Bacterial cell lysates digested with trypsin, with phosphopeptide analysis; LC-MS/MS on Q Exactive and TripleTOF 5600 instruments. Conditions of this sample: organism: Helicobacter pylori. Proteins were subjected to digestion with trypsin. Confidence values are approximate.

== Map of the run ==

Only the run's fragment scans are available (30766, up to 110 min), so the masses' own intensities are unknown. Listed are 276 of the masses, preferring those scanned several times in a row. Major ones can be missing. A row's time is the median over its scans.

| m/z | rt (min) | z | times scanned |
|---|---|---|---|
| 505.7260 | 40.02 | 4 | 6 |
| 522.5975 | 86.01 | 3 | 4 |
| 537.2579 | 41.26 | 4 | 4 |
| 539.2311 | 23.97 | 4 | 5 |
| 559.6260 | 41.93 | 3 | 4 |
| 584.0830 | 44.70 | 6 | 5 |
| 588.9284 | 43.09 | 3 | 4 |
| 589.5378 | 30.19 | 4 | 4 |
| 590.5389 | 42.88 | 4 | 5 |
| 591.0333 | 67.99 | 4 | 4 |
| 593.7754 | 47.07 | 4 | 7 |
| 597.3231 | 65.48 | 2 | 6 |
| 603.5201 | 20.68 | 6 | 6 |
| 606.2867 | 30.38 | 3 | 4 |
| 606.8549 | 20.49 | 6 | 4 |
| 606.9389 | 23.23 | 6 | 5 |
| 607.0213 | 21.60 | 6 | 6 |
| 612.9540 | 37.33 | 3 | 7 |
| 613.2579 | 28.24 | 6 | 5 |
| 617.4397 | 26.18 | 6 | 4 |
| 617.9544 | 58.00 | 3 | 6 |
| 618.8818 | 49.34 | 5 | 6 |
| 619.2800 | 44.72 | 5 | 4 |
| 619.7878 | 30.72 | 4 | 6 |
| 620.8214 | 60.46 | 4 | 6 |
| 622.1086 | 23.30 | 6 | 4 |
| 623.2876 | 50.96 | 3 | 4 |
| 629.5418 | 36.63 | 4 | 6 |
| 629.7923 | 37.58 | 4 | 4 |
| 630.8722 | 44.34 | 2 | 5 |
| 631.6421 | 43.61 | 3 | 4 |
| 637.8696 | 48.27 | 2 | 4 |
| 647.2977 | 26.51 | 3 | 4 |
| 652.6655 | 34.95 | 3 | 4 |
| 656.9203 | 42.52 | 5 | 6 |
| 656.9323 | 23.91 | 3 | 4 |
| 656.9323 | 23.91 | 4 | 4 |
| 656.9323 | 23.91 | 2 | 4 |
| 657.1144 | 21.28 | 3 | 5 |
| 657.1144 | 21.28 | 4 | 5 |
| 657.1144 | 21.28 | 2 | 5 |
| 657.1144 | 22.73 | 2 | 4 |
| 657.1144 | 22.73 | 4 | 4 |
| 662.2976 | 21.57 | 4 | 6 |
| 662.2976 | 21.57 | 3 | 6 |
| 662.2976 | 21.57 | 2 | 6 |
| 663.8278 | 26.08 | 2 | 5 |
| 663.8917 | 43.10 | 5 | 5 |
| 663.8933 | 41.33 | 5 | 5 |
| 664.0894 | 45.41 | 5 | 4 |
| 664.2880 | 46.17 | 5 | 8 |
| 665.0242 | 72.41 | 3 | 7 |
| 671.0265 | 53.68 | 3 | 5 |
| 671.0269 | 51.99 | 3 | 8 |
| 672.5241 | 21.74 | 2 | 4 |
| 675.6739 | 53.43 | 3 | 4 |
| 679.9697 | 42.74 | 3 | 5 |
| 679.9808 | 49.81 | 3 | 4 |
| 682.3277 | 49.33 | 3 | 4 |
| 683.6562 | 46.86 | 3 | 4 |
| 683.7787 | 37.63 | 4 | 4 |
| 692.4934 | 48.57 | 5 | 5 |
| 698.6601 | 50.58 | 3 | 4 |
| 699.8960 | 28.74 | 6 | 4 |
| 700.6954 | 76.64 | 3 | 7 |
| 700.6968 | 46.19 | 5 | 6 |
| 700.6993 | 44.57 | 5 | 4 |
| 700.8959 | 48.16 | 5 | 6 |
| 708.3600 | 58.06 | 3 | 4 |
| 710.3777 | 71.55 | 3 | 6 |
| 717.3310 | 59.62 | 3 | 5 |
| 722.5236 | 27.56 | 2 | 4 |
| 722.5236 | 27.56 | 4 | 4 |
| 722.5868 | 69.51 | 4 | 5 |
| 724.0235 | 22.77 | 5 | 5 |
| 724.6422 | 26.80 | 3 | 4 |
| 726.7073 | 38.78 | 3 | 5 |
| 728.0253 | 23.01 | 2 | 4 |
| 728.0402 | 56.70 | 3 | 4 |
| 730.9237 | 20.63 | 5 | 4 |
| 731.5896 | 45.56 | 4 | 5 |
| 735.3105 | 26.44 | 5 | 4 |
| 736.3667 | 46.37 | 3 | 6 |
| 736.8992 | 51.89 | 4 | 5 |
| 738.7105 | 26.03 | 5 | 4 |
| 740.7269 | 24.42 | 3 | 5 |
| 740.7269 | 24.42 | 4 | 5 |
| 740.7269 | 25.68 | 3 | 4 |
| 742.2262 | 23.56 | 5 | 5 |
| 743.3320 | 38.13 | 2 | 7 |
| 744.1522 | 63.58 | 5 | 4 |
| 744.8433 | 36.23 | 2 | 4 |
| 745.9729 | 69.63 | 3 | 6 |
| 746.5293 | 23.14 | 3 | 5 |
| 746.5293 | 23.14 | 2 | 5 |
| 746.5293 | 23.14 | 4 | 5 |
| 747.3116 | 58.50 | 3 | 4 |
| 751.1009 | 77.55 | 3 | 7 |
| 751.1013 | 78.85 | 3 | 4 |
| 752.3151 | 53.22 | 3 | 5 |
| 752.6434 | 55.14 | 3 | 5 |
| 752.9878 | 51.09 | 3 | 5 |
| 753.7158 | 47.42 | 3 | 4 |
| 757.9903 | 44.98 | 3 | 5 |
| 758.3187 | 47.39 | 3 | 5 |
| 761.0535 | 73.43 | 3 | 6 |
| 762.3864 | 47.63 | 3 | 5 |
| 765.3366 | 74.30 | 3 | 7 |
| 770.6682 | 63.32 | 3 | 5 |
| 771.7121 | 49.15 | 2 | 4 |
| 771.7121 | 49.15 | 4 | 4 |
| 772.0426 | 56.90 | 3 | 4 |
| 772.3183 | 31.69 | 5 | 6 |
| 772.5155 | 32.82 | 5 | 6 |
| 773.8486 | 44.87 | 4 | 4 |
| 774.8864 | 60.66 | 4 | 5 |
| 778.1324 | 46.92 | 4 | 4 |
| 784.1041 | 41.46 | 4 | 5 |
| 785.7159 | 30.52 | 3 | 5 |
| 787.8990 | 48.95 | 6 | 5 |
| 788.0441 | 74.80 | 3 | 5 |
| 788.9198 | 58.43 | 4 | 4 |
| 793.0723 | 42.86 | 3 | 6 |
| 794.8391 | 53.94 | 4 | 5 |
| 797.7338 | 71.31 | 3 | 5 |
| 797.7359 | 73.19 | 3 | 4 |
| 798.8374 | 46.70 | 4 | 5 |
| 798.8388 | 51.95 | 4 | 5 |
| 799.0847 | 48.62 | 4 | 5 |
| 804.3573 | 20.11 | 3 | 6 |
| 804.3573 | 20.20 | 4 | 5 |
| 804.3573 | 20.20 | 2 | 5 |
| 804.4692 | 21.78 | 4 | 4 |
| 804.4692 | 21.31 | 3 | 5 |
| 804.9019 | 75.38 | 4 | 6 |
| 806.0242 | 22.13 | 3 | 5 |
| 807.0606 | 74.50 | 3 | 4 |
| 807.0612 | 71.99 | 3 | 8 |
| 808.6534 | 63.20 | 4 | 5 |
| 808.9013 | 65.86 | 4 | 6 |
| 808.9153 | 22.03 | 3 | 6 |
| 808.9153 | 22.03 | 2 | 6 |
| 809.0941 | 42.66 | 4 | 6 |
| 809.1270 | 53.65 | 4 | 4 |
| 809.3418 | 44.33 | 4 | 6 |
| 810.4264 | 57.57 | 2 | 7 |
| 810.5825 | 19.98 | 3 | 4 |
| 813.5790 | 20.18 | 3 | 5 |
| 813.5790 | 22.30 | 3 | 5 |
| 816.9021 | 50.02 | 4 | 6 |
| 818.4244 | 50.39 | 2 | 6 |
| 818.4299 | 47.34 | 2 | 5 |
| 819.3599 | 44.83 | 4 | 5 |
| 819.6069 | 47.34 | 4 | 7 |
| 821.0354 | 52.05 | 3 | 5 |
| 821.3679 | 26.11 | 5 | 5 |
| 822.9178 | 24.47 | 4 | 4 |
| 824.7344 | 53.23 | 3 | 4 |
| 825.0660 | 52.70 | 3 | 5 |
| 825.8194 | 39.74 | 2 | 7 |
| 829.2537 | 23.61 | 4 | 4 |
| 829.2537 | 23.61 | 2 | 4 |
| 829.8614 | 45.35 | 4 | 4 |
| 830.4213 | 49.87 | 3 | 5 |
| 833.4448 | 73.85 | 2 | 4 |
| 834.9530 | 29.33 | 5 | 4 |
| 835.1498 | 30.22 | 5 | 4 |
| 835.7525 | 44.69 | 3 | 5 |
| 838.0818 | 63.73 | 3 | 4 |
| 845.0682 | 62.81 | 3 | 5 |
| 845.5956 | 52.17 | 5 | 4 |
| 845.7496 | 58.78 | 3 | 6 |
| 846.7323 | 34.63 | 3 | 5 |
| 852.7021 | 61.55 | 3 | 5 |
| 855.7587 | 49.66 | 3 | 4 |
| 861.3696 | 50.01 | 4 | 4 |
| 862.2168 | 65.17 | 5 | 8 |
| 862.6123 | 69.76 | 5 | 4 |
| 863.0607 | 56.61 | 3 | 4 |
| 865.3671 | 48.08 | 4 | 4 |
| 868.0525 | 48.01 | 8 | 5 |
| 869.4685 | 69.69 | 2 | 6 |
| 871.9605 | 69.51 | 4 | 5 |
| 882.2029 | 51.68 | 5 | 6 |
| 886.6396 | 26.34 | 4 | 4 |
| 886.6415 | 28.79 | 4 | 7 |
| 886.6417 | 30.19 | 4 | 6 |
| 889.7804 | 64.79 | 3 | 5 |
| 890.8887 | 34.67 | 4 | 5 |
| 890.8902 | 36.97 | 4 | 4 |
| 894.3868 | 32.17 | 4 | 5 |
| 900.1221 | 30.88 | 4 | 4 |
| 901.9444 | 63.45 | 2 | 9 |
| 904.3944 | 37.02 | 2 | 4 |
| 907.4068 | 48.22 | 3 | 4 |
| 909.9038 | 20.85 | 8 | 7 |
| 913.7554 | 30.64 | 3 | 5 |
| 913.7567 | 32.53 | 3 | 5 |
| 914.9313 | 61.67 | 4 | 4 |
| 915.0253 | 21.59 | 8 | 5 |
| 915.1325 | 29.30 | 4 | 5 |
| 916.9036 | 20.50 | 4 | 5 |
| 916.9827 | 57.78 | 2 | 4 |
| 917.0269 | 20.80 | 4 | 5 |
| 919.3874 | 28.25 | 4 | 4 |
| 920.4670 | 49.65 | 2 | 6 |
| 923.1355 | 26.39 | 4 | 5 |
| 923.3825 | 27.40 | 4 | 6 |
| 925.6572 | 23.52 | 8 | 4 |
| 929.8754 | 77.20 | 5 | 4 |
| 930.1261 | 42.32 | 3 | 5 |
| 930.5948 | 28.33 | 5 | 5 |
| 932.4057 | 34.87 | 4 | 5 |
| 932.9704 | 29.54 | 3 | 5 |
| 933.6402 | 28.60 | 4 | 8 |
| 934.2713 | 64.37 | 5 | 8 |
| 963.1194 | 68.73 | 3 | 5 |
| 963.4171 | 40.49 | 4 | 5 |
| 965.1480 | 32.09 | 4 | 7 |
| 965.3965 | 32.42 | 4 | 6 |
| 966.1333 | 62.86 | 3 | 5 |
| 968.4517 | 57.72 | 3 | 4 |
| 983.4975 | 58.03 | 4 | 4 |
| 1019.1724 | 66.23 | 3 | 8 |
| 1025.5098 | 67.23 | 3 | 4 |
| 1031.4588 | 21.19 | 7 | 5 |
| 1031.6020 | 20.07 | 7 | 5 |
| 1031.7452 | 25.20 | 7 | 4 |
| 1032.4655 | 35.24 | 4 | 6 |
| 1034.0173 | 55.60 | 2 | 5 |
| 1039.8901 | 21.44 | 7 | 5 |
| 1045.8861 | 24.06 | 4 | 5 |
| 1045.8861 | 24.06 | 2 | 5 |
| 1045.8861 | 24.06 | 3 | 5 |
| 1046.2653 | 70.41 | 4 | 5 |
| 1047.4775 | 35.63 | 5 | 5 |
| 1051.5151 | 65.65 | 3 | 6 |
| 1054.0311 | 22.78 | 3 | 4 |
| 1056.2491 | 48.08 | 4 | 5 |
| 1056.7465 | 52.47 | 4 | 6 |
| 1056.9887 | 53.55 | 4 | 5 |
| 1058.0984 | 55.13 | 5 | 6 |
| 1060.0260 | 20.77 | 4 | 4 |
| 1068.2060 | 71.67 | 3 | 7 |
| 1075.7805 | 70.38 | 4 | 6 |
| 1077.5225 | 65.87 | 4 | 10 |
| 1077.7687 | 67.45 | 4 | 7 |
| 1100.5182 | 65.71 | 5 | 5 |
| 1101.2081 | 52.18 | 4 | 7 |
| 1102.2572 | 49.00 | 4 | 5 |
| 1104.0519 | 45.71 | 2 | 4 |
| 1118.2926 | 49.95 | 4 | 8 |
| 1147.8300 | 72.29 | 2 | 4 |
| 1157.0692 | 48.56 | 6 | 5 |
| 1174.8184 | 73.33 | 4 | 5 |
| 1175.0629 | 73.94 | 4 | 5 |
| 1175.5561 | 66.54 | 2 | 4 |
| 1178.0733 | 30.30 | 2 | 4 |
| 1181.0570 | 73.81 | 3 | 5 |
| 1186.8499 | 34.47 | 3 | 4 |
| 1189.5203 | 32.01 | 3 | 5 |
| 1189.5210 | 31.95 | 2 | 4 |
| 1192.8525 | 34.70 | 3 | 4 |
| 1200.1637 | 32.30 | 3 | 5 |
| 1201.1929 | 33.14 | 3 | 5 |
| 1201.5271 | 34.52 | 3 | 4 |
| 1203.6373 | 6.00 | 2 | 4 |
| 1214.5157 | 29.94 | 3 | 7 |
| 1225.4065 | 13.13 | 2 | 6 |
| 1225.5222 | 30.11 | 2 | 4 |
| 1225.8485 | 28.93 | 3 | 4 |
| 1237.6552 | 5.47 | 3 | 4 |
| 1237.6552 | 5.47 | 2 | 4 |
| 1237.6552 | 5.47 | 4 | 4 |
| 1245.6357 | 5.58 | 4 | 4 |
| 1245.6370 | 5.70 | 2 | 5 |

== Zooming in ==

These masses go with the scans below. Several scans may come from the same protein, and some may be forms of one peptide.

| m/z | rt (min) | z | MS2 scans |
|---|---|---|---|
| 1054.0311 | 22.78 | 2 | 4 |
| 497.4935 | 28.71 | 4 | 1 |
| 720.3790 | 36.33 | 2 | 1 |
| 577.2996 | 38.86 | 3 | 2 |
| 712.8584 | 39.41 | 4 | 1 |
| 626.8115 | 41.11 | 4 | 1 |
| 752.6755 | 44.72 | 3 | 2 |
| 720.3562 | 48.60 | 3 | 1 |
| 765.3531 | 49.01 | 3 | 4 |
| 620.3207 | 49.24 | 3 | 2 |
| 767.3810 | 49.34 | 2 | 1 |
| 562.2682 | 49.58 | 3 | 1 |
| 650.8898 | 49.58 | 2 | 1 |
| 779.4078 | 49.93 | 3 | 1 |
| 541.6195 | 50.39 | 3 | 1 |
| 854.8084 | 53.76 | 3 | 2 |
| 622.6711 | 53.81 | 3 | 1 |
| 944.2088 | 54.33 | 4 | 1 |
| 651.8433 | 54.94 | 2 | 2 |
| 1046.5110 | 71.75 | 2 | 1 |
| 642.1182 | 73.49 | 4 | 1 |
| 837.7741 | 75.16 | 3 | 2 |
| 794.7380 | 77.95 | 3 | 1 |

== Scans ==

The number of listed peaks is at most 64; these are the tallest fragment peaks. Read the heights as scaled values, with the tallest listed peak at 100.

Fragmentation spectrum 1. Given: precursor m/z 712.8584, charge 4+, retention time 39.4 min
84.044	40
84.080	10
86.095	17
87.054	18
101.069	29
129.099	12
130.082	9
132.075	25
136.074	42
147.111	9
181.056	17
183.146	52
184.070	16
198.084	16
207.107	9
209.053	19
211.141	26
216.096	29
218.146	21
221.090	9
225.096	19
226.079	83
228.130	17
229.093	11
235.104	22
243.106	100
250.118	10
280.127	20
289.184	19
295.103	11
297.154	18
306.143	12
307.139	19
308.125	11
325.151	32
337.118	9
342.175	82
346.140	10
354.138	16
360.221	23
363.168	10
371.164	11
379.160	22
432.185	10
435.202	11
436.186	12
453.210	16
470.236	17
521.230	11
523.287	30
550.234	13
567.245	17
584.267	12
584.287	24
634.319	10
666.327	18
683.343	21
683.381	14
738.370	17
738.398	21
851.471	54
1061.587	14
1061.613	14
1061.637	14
Peptide candidates:
  NQVQNAQNQANNYGSQPILSQYVAAK [fairly high, 90%]
Protein: a variant or close relative of Outer membrane protein (BIZ48_06985, A0A1Q9JC72)
Ions assigned:
84.044 → immonium Q-NH3
84.080 → immonium K-NH3
86.095 → immonium L/I
87.054 → a1
101.069 → immonium Q
136.074 → immonium Y
147.111 → y1
218.146 → y2
225.096 → b2-H2O
226.079 → b2-NH3
243.106 → b2
289.184 → y3
325.151 → b3-NH3
342.175 → b3
371.164 → int. QNQ
379.160 → int. SQY
453.210 → b4-NH3
470.236 → b4
567.245 → b5-NH3
584.267 → b5

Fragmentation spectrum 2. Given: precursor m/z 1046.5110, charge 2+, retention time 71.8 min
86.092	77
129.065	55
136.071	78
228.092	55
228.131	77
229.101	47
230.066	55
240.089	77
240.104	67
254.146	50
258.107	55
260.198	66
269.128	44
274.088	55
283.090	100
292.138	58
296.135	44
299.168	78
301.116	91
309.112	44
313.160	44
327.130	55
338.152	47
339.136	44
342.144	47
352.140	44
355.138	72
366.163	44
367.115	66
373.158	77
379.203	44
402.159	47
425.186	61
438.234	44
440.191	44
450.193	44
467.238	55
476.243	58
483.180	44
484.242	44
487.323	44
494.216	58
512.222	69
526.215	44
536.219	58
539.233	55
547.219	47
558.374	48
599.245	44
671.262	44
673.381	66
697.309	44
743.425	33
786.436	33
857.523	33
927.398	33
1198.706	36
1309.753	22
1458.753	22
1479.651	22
Peptide candidates: unknown

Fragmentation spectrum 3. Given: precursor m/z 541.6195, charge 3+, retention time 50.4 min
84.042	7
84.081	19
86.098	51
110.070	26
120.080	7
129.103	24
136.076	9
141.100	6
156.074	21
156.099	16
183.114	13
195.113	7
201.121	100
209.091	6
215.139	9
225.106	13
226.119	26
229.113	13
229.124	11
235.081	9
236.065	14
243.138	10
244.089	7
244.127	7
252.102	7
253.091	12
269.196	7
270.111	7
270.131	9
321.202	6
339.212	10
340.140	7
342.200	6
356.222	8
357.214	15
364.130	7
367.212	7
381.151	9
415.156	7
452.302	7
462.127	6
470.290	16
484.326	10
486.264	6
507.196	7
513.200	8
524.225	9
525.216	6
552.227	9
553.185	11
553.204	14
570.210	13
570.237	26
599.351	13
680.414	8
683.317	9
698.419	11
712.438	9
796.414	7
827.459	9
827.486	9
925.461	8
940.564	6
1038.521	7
Peptide candidates:
  DILDKIELIGNENH [high, 99%]
Protein: Bacterial non-heme ferritin (ftnA, P52093)
Ions assigned:
84.081 → immonium K-NH3
86.098 → immonium L/I
110.070 → immonium H
156.074 → y1
201.121 → a2
253.091 → y2-NH3
342.200 → b3
356.222 → int. IEL
357.214 → int. LDK
381.151 → y3-H2O
415.156 → int. GNEN
513.200 → y4
552.227 → y5-H2O
553.204 → y5-NH3
570.237 → y5
683.317 → y6
698.419 → b6
827.459 → b7
1038.521 → y9

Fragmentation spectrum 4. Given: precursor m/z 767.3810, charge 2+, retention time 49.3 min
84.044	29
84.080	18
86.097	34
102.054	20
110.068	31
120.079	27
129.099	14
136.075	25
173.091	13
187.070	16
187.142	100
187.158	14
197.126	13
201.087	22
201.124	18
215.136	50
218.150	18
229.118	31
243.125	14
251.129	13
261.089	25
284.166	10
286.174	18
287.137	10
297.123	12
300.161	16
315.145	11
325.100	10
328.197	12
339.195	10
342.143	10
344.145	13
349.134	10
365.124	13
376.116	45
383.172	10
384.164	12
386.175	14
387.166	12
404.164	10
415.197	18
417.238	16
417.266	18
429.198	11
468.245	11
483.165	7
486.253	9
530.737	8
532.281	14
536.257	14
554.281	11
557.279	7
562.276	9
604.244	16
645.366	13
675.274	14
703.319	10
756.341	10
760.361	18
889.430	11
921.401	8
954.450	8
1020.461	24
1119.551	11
Peptide candidates:
  TIAEVMEDIDAQAK [high, 99%]
Protein: ABC transporter substrate-binding protein (HG562_07875, A0AAE7TS00)
Ions assigned:
84.044 → immonium E-H2O
84.080 → immonium K-NH3
86.097 → immonium L/I
102.054 → immonium E
187.142 → a2
197.126 → b2-H2O
201.124 → y2-NH3
215.136 → b2
218.150 → y2
286.174 → b3
328.197 → y3-H2O
344.145 → int. DID
376.116 → int. MED
417.238 → y4
532.281 → y5
645.366 → y6
889.430 → y8
1020.461 → y9
1119.551 → y10

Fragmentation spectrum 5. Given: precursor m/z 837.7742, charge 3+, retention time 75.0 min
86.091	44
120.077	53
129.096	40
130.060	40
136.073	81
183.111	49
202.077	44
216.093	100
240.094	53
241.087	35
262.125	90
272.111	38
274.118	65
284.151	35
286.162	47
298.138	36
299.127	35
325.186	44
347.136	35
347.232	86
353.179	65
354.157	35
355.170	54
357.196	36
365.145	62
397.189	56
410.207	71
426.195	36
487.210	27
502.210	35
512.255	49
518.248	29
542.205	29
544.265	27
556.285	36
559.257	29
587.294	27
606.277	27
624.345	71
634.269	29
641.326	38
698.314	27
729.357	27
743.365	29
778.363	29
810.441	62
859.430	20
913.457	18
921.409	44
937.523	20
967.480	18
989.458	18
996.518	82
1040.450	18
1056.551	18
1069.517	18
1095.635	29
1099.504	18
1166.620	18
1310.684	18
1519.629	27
Peptide candidates:
  EQIGVNSFNLVSQVWSVYNSLK [fairly high, 90%]
Protein: Outer membrane protein (BIZ48_06985, A0A1Q9JC72)
Ions assigned:
136.073 → immonium Y
240.094 → b2-H2O
241.087 → b2-NH3
347.232 → y3
353.179 → b3-H2O
410.207 → b4-H2O
624.345 → y5
641.326 → b6
810.441 → y7
989.458 → b9
996.518 → y8
1310.684 → y11

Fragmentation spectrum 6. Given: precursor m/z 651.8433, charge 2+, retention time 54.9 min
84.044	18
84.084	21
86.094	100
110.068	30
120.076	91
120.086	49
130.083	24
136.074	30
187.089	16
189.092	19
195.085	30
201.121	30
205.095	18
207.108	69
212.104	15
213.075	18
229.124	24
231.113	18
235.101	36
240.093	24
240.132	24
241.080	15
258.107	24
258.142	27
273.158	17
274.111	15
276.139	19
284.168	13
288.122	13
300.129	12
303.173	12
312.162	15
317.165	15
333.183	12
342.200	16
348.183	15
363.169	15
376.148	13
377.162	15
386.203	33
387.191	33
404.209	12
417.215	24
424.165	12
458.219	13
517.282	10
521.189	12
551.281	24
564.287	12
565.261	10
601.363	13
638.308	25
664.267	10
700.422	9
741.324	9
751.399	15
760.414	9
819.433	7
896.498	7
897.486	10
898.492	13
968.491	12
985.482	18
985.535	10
Peptide candidates:
  FGISFLSFQEK [high, 99%]
Protein: ABC transporter substrate-binding protein (HG562_07875, A0AAE7TS00)
Ions assigned:
84.044 → immonium E-H2O
86.094 → immonium L/I
130.083 → y1-NH3
187.089 → b2-H2O
205.095 → b2
258.142 → y2-H2O
386.203 → y3-H2O
387.191 → y3-NH3
404.209 → y3
551.281 → y4
638.308 → y5
751.399 → y6
985.482 → y8

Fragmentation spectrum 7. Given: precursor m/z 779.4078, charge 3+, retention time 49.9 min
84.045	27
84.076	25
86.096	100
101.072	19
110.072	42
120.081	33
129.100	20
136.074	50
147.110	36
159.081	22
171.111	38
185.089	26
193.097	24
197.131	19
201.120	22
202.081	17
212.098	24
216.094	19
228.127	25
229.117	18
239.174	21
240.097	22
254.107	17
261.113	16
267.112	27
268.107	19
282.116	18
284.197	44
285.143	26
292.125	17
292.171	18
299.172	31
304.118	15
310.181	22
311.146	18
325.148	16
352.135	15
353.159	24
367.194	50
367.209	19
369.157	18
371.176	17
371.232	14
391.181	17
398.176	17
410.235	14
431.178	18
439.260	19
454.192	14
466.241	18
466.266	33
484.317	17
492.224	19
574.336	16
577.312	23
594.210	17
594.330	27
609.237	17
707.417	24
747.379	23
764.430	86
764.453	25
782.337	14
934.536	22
Peptide candidates:
  VGIVNSQTNNGAMNGIGIQVGYK via the M+2 peak [low, 40%]
  IGLISSQTNNGAMNGIGVQIGYK via the M+1 peak [very low, 25%]
  VGIVNSQTNNGAMN(+0.98)GIGIQVGYK via the M+1 peak [very low, 10%]
  VGIVNSQTNN(+0.98)GAMNGIGIQVGYK via the M+1 peak [very low, 10%]
Protein: a variant or close relative of Adhesin-binding fucosylated histo-blood group antigen (babB, Q7WV78), if the peptide is right
Ions assigned under the best match:
84.045 → immonium Q-NH3
86.096 → immonium L/I
101.072 → immonium Q
129.100 → a2
136.074 → immonium Y
284.197 → int. IGI
299.172 → int. GIQ
310.181 → y2
367.194 → y3
439.260 → y8++
466.266 → y4
594.330 → y5
707.417 → y6
764.430 → y7
934.536 → y9

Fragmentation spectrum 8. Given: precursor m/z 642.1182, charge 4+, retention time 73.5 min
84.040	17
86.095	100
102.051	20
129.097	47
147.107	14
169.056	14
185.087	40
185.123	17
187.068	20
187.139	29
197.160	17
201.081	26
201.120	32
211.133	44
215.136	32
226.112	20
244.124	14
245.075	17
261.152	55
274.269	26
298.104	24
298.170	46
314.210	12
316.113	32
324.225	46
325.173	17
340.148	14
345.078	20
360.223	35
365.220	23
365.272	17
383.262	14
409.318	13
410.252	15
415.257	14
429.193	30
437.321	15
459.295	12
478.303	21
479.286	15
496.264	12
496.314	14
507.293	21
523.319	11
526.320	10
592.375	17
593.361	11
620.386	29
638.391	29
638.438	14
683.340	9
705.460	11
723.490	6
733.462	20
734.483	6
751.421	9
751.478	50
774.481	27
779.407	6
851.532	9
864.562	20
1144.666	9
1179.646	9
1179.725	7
Peptide candidates:
  EGKPLLIIAEDIEGEALTTLVVNK [fairly high, 90%]
Protein: Chaperonin GroEL (groEL, P42383)
Ions assigned:
86.095 → immonium L/I
187.068 → b2
261.152 → y2
314.210 → int. TLV
360.223 → y3
415.257 → int. TTLV
459.295 → y4
507.293 → b5-H2O
620.386 → b6-H2O
638.391 → b6
733.462 → b7-H2O
751.421 → y14++
751.478 → b7
774.481 → y7
864.562 → b8
1144.666 → y11
1179.646 → b11

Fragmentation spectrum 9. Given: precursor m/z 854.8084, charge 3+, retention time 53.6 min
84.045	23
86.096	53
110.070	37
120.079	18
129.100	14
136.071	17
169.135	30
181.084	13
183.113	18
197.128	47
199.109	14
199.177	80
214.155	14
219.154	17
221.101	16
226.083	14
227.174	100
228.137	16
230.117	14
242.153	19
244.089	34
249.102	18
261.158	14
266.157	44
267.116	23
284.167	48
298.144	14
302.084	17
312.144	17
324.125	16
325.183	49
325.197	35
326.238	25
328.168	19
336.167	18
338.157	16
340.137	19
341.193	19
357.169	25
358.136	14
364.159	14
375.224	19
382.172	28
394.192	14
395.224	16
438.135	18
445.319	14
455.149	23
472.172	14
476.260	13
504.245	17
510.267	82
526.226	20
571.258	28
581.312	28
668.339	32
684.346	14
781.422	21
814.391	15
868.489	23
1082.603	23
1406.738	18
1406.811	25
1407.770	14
Peptide candidates:
  LIVFLNENNVPVQLTSISAPEHK [fairly high, 90%]
Protein: Bacterial non-heme ferritin (ftnA, P52093)
Ions assigned:
84.045 → immonium E-H2O
86.096 → immonium L/I
110.070 → immonium H
120.079 → immonium F
129.100 → y1-H2O
199.177 → a2
227.174 → b2
284.167 → y2
326.238 → b3
358.136 → int. NEN
364.159 → int. PEH
504.245 → int. FLNE
510.267 → y4
581.312 → y5
668.339 → y6
781.422 → y7
1082.603 → y10
1406.738 → y13

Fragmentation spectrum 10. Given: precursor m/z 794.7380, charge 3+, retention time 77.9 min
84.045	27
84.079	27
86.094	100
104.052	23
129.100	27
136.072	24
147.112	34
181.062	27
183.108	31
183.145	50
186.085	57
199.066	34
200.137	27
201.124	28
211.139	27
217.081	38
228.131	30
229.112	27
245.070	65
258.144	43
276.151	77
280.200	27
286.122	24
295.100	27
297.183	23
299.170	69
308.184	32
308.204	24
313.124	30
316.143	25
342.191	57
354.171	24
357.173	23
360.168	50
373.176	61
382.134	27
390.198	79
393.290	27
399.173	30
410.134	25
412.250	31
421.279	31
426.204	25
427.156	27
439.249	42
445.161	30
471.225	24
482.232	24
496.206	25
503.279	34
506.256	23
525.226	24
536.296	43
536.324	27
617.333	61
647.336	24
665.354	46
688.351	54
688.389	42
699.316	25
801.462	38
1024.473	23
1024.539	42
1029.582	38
Peptide candidates:
  ESNNPPLIDEMLDLLANINEK [fairly high, 90%]
Protein: Arginine decarboxylase (AM496_03255, A0ABD4B6K2)
Ions assigned:
84.045 → immonium E-H2O
86.094 → immonium L/I
104.052 → immonium M
147.112 → y1
217.081 → b2
258.144 → y2-H2O
276.151 → y2
299.170 → int. LAN
357.173 → int. INE
373.176 → y3-NH3
390.198 → y3
412.250 → int. LLAN
421.279 → int. PPLI
427.156 → b4-H2O
439.249 → int. PLID
445.161 → b4
503.279 → y4
617.333 → y5
688.351 → y6
801.462 → y7

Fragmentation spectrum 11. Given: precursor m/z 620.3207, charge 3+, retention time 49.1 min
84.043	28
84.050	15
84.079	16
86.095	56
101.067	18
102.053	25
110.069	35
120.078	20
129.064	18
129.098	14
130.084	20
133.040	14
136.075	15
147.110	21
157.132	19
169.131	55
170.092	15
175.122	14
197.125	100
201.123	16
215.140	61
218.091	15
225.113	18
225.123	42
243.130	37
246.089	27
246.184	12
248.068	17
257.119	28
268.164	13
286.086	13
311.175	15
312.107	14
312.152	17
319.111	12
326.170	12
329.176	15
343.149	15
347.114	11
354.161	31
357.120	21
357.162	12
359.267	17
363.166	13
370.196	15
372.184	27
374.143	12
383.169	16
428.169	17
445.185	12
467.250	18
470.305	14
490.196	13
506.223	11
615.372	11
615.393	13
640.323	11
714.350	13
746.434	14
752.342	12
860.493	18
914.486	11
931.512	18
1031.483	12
Peptide candidates:
  EIELSC(+57.02)PVANMGAQLVK [high, 99%]
Protein: Chaperonin GroEL (groEL, P42383)
Ions assigned:
86.095 → immonium L/I
102.053 → a1
130.084 → y1-NH3
147.110 → y1
215.140 → a2
225.123 → b2-H2O
243.130 → b2
246.184 → y2
354.161 → b3-H2O
357.162 → int. C(+57.02)PV
359.267 → y3
372.184 → b3
467.250 → b4-H2O
470.305 → y4-NH3
615.372 → y6
746.434 → y7
914.486 → y9-NH3
931.512 → y9

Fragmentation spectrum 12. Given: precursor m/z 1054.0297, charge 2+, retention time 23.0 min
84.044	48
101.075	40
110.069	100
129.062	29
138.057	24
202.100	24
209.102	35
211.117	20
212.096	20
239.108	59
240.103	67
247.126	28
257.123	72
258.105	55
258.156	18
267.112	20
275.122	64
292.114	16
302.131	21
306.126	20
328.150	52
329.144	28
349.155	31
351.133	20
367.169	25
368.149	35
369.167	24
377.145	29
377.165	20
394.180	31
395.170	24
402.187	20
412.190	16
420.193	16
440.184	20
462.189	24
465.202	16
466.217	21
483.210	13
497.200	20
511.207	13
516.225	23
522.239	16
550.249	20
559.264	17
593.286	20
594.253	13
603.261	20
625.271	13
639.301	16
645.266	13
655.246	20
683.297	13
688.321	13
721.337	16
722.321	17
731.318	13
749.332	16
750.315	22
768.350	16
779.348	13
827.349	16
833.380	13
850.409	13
Peptide candidates: not identified

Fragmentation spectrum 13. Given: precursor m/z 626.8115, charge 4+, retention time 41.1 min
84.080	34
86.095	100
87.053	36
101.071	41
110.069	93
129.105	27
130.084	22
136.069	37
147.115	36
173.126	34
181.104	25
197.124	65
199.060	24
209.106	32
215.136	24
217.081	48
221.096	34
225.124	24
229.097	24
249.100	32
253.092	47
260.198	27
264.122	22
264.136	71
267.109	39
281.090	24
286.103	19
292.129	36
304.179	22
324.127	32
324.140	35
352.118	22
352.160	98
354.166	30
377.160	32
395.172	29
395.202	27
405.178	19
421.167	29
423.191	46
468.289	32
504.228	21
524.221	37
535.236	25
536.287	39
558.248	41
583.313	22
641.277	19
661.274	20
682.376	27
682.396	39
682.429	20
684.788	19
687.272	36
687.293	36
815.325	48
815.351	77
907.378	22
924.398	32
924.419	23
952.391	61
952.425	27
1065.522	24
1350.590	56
Peptide candidates:
  (+57.02)-AYEHEQHISESINNIVDHAIK [medium, 75%]
Protein: Bacterial non-heme ferritin (ftnA, P52093), if the peptide is right
Ions assigned:
84.080 → immonium K-NH3
86.095 → immonium L/I
101.071 → a1
110.069 → immonium H
130.084 → y1-NH3
147.115 → y1
260.198 → y2
264.136 → a2
292.129 → b2
324.127 → int. DHA
352.160 → int. VDH
421.167 → b3
468.289 → y4
583.313 → y5
641.277 → b10++
682.396 → y6
684.788 → b11++
687.272 → b5
815.325 → b6
924.398 → a7
952.391 → b7
1350.590 → b11-H2O

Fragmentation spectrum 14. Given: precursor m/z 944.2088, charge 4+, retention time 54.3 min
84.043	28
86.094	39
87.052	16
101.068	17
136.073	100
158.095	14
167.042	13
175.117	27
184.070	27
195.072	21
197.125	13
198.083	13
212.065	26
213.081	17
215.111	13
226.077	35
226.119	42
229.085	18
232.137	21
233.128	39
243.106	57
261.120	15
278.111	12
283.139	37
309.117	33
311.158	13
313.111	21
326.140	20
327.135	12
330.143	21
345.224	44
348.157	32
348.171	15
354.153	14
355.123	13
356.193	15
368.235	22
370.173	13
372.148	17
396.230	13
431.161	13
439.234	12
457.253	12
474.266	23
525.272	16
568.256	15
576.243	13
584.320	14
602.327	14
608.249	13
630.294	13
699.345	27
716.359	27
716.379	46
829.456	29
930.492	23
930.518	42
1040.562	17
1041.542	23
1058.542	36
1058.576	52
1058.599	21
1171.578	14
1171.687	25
Peptide candidates:
  NNPYSPQGIETNYYLNQNSYNQIQTINQELGR [low, 55%]
  NNPYSPQGIETNYYLNQNTYNQVQTINQELGR [very low, 35%]
Another sequence also explains some of the peaks.
Protein: Adhesin-binding fucosylated histo-blood group antigen (babB, Q7WV78), if the peptide is right
Ions assigned under the best match:
84.043 → immonium E-H2O
86.094 → immonium L/I
136.073 → immonium Y
158.095 → y1-NH3
175.117 → y1
212.065 → b2-NH3
215.111 → y2-NH3
232.137 → y2
283.139 → int. PQG
309.117 → b3-NH3
326.140 → b3
345.224 → y3
372.148 → int. NQE
474.266 → y4
576.243 → b5
584.320 → y5-H2O
602.327 → y5
699.345 → y6-NH3
716.359 → y6
829.456 → y7
930.492 → y8
1040.562 → y9-H2O
1041.542 → y9-NH3
1058.542 → y9

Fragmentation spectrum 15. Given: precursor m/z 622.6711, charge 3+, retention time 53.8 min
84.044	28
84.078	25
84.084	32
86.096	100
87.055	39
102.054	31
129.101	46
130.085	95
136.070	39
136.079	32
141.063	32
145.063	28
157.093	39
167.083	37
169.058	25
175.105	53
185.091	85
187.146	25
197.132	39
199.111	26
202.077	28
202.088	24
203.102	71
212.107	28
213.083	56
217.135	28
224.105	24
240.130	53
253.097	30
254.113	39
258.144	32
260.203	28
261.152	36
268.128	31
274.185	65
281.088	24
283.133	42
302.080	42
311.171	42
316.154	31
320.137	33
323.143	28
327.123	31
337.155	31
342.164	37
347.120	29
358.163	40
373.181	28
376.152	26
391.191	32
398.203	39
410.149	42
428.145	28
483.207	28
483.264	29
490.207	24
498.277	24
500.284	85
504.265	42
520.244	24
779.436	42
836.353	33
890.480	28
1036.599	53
Peptide candidates:
  TTEGVASAIGSIFKDEIK [low, 60%]
Protein: Phosphate acyltransferase (plsX, O24993), if the peptide is right
Ions assigned:
84.044 → immonium E-H2O
86.096 → immonium L/I
102.054 → immonium E
129.101 → y1-H2O
130.085 → y1-NH3
175.105 → a2
185.091 → b2-H2O
203.102 → b2
504.265 → y4
779.436 → y6

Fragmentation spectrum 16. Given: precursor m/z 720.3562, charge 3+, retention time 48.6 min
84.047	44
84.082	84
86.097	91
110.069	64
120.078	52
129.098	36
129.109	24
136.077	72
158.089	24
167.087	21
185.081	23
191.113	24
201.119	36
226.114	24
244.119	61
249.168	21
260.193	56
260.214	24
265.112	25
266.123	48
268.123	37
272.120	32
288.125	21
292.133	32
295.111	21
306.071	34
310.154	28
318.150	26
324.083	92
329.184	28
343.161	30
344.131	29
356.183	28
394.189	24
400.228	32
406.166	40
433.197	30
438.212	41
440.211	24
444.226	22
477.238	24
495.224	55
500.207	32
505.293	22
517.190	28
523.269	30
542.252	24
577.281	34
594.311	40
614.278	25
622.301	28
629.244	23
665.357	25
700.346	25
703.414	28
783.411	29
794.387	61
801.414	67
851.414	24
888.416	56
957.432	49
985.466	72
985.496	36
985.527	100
Peptide candidates:
  N(+0.98)GVVENYQAVVPSTWNAGPR [medium, 70%]
Protein: Nickel-dependent hydrogenase large subunit (F7218_07490, A0A7K1P1Y1), if the peptide is right
Ions assigned:
136.077 → immonium Y
158.089 → y1-NH3
272.120 → b3
400.228 → y4
614.278 → b6
700.346 → y6
801.414 → y7
888.416 → y8
985.496 → y9

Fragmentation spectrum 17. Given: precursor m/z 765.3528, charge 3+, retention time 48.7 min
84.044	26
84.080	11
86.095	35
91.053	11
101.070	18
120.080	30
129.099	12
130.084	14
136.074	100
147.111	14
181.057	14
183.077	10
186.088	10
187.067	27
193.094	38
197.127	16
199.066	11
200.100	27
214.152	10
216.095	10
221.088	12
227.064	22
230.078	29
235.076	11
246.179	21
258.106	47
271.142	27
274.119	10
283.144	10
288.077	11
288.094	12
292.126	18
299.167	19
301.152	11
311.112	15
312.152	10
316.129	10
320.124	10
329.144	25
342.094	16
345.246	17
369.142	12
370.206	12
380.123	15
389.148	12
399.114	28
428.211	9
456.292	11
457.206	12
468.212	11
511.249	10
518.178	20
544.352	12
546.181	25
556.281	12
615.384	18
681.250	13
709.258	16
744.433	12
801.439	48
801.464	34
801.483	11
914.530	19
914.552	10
Peptide candidates:
  EDDGFYM(+15.99)SAGYQIGEAAQVVK [fairly high, 90%]
Protein: Adhesin-binding fucosylated histo-blood group antigen (babB, Q7WV78)
Ions assigned:
84.044 → immonium E-H2O
84.080 → immonium K-NH3
86.095 → immonium L/I
101.070 → immonium Q
120.080 → immonium F
130.084 → y1-NH3
136.074 → immonium Y
147.111 → y1
216.095 → int. SAG
227.064 → b2-H2O
246.179 → y2
258.106 → int. GEA
292.126 → int. AGY
299.167 → int. QIG
320.124 → int. DGF
329.144 → int. GEAA
342.094 → b3-H2O
345.246 → y3
370.206 → int. AAQV
399.114 → b4-H2O
428.211 → int. QIGE
544.352 → y5
546.181 → b5-H2O
615.384 → y6
709.258 → b6-H2O
744.433 → y7
801.439 → y8
914.530 → y9

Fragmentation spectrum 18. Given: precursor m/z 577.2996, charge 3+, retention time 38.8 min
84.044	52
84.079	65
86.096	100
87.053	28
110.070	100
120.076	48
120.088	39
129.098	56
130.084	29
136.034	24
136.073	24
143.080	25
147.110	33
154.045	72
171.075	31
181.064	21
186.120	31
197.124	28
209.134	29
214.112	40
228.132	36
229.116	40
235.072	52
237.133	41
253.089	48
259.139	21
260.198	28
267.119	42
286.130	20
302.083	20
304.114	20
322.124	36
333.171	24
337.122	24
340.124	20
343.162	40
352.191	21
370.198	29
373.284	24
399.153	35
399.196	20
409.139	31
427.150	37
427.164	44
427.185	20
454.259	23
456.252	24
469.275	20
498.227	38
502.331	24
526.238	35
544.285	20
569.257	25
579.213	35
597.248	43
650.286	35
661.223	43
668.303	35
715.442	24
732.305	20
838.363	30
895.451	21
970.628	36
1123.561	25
Peptide candidates:
  SM(+15.99)SSDHVAALNVELLK [high, 99%]
Protein: ABC transporter substrate-binding protein (HG562_07875, A0AAE7TS00)
Ions assigned:
84.044 → immonium E-H2O
86.096 → immonium L/I
110.070 → immonium H
130.084 → y1-NH3
147.110 → y1
171.075 → b2-CH4SO
235.072 → b2
260.198 → y2
340.124 → int. SDH
343.162 → int. NVE
373.284 → y3
409.139 → b4
502.331 → y4
661.223 → b6
715.442 → y6

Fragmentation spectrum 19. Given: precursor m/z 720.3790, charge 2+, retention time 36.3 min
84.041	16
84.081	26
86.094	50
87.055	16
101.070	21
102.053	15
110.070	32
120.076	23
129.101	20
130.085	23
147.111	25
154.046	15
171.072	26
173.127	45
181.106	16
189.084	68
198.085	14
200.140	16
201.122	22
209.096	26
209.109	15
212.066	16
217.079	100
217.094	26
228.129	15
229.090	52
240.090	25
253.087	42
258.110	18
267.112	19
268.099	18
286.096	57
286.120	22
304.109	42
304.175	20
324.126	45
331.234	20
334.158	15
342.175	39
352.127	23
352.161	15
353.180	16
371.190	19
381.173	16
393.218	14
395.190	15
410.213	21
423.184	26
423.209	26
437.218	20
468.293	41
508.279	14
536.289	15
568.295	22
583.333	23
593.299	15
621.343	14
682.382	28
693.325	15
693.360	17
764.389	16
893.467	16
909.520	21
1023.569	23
Peptide candidates:
  SESINNIVDHAIK [high, 99%]
Protein: Bacterial non-heme ferritin (ftnA, P52093)
Ions assigned:
84.081 → immonium K-NH3
86.094 → immonium L/I
87.055 → immonium N
110.070 → immonium H
129.101 → y1-H2O
130.085 → y1-NH3
147.111 → y1
189.084 → a2
217.079 → b2
304.109 → b3
324.126 → int. DHA
331.234 → y3
342.175 → int. INN
352.161 → int. VDH
468.293 → y4
682.382 → y6
909.520 → y8
1023.569 → y9

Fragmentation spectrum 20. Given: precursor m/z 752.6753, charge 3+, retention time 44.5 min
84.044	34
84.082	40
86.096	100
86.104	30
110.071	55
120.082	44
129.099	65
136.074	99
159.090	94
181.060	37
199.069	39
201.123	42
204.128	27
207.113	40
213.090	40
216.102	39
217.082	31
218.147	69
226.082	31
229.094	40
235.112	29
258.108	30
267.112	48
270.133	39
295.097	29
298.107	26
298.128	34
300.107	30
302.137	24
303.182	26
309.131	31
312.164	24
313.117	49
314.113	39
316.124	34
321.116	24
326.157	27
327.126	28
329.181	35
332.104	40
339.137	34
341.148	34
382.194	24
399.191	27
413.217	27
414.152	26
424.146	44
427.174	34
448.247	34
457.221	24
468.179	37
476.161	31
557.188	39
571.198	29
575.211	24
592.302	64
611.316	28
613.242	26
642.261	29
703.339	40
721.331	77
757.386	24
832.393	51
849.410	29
Peptide candidates:
  ENSEDIYAGIEWQEGSTEAK [fairly high, 90%]
Protein: a variant or close relative of Isocitrate dehydrogenase [NADP] (icd, P56063)
Ions assigned:
84.082 → immonium K-NH3
86.096 → immonium L/I
136.074 → immonium Y
159.090 → immonium W
201.123 → y2-NH3
216.102 → a2
218.147 → y2
226.082 → b2-H2O
302.137 → int. TEA
313.117 → b3-H2O
329.181 → y3-H2O
448.247 → y4
557.188 → b5-H2O
575.211 → b5
592.302 → y6
703.339 → y13++
721.331 → y7
832.393 → y15-H2O++
849.410 → y8

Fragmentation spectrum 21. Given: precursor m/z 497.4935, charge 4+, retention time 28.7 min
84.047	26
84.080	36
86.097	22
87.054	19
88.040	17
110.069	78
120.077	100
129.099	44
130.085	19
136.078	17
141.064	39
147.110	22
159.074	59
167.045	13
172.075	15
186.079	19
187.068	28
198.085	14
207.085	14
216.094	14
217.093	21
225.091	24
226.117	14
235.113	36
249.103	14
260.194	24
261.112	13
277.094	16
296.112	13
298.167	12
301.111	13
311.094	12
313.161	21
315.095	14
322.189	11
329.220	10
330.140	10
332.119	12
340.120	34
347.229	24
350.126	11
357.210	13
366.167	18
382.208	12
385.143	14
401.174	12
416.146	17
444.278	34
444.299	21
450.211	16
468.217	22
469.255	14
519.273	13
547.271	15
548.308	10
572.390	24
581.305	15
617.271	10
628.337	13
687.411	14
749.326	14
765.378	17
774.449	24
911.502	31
Peptide candidates:
  DANDFSQNALHSDKPSLK [high, 99%]
Protein: Flagellar hook-associated protein FlgL (flgL, A0ABD7CBN3)
Ions assigned:
84.080 → immonium K-NH3
86.097 → immonium L/I
87.054 → immonium N
88.040 → a1
110.069 → immonium H
120.077 → immonium F
130.085 → y1-NH3
147.110 → y1
159.074 → a2
187.068 → b2
260.194 → y2
301.111 → b3
329.220 → y3-H2O
330.140 → int. SQN
340.120 → int. HSD
347.229 → y3
401.174 → int. SQNA
416.146 → b4
444.278 → y4
468.217 → int. HSDK
548.308 → y10++
687.411 → y6
774.449 → y7
911.502 → y8

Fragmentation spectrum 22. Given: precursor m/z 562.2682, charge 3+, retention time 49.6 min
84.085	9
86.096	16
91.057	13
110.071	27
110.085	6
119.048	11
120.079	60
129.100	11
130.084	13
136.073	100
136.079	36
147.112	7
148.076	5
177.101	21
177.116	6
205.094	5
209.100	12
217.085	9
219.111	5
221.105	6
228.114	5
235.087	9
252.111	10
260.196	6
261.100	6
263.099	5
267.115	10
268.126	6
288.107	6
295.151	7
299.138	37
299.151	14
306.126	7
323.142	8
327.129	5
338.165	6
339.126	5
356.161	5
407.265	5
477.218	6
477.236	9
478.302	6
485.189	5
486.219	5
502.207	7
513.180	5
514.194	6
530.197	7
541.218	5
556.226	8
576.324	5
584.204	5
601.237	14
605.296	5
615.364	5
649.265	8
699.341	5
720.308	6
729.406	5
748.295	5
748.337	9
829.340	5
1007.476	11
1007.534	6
Peptide candidates:
  YYGFFDYNHAFIK [high, 99%]
Protein: Adhesin-binding fucosylated histo-blood group antigen (babB, Q7WV78)
Ions assigned:
86.096 → immonium L/I
110.071 → immonium H
120.079 → immonium F
130.084 → y1-NH3
136.073 → immonium Y
147.112 → y1
219.111 → int. AF
252.111 → int. NH
260.196 → y2
299.138 → a2
327.129 → b2
356.161 → a3
407.265 → y3
478.302 → y4
530.197 → int. DYNH
615.364 → y5
729.406 → y6
1007.476 → y8

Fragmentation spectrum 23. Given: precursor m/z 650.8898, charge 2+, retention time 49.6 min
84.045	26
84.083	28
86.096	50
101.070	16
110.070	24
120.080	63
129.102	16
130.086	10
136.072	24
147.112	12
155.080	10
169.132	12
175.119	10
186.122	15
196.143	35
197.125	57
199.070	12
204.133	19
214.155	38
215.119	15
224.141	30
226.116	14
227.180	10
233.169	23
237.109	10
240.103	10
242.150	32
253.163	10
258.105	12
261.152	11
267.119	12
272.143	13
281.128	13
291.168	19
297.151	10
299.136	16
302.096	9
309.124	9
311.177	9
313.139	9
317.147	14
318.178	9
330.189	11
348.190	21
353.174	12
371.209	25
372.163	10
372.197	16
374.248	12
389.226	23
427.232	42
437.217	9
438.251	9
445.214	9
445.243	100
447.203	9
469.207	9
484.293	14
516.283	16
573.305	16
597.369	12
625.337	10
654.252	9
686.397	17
Peptide candidates:
  QLFLIIGAPGSGK [high, 99%]
Protein: Adenylate kinase (adk, A0A439BQM5)
Ions assigned:
84.045 → immonium Q-NH3
86.096 → immonium L/I
101.070 → a1
120.080 → immonium F
129.102 → y1-H2O
130.086 → y1-NH3
147.112 → y1
204.133 → y2
214.155 → a2
224.141 → b2-H2O
242.150 → b2
291.168 → y3
299.136 → int. PGSG
348.190 → y4
371.209 → b3-H2O
372.197 → b3-NH3
374.248 → int. LFL
389.226 → b3
427.232 → y5-H2O
445.243 → y5
484.293 → b4-H2O
516.283 → y6
573.305 → y7
597.369 → b5-H2O
686.397 → y8

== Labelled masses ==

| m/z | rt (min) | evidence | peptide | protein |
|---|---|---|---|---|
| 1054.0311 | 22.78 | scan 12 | no label | - |
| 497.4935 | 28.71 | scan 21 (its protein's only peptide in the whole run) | DANDFSQNALHSDKPSLK | flgL (rests on one peptide) |
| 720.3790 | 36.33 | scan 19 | SESINNIVDHAIK | ftnA |
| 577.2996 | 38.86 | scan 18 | SM(+15.99)SSDHVAALNVELLK | ABC transporter substrate-binding protein (A0AAE7TS00) |
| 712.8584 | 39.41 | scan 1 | NQVQNAQNQANNYGSQPILSQYVAAK | a variant or close relative of Outer membrane protein (A0A1Q9JC72) |
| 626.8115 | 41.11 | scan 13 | (+57.02)-AYEHEQHISESINNIVDHAIK (uncertain) | ftnA, if the peptide is right |
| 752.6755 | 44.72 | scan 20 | ENSEDIYAGIEWQEGSTEAK | a variant or close relative of icd |
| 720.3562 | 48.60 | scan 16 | N(+0.98)GVVENYQAVVPSTWNAGPR (uncertain) | Nickel-dependent hydrogenase large subunit (A0A7K1P1Y1), if the peptide is right |
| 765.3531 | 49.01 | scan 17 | EDDGFYM(+15.99)SAGYQIGEAAQVVK | babB |
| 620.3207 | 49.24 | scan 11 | EIELSC(+57.02)PVANMGAQLVK | groEL |
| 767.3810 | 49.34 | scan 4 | TIAEVMEDIDAQAK | ABC transporter substrate-binding protein (A0AAE7TS00) |
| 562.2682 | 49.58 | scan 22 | YYGFFDYNHAFIK | babB |
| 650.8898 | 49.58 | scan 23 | QLFLIIGAPGSGK | adk |
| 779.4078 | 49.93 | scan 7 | VGIVNSQTNNGAMNGIGIQVGYK via the M+2 peak (only a guess) | a variant or close relative of babB, if the peptide is right |
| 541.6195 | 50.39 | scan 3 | DILDKIELIGNENH | ftnA |
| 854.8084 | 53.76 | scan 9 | LIVFLNENNVPVQLTSISAPEHK | ftnA |
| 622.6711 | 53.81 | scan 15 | TTEGVASAIGSIFKDEIK (uncertain) | plsX, if the peptide is right |
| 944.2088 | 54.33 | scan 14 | NNPYSPQGIETNYYLNQNSYNQIQTINQELGR (uncertain) | babB, if the peptide is right |
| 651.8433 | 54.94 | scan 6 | FGISFLSFQEK | ABC transporter substrate-binding protein (A0AAE7TS00) |
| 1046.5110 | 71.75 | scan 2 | no label | - |
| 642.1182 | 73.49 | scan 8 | EGKPLLIIAEDIEGEALTTLVVNK | groEL |
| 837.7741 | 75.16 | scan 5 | EQIGVNSFNLVSQVWSVYNSLK | Outer membrane protein (A0A1Q9JC72) |
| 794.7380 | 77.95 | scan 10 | ESNNPPLIDEMLDLLANINEK | Arginine decarboxylase (A0ABD4B6K2) |

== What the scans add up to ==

- Scans 1 and 5: 2 peptides of Outer membrane protein (BIZ48_06985, A0A1Q9JC72) or of its close relatives.
- Scans 3, 9 and 19: 3 peptides of Bacterial non-heme ferritin (ftnA, P52093). These scans cover residues 57-79, 98-110 and 136-149 of its 167 residues. Scan 13 may belong here too.
- Scans 4, 6 and 18: 3 peptides of ABC transporter substrate-binding protein (HG562_07875, A0AAE7TS00). These scans cover residues 96-111 and 134-158 of its 333 residues.
- Scans 8 and 11: 2 peptides of Chaperonin GroEL (groEL, P42383). These scans cover residues 58-74 and 242-265 of its 546 residues.
- Scans 17 and 22: 2 peptides of Adhesin-binding fucosylated histo-blood group antigen (babB, Q7WV78). These scans cover residues 21-41 and 587-599 of its 734 residues. Scans 7 and 14 may belong here too.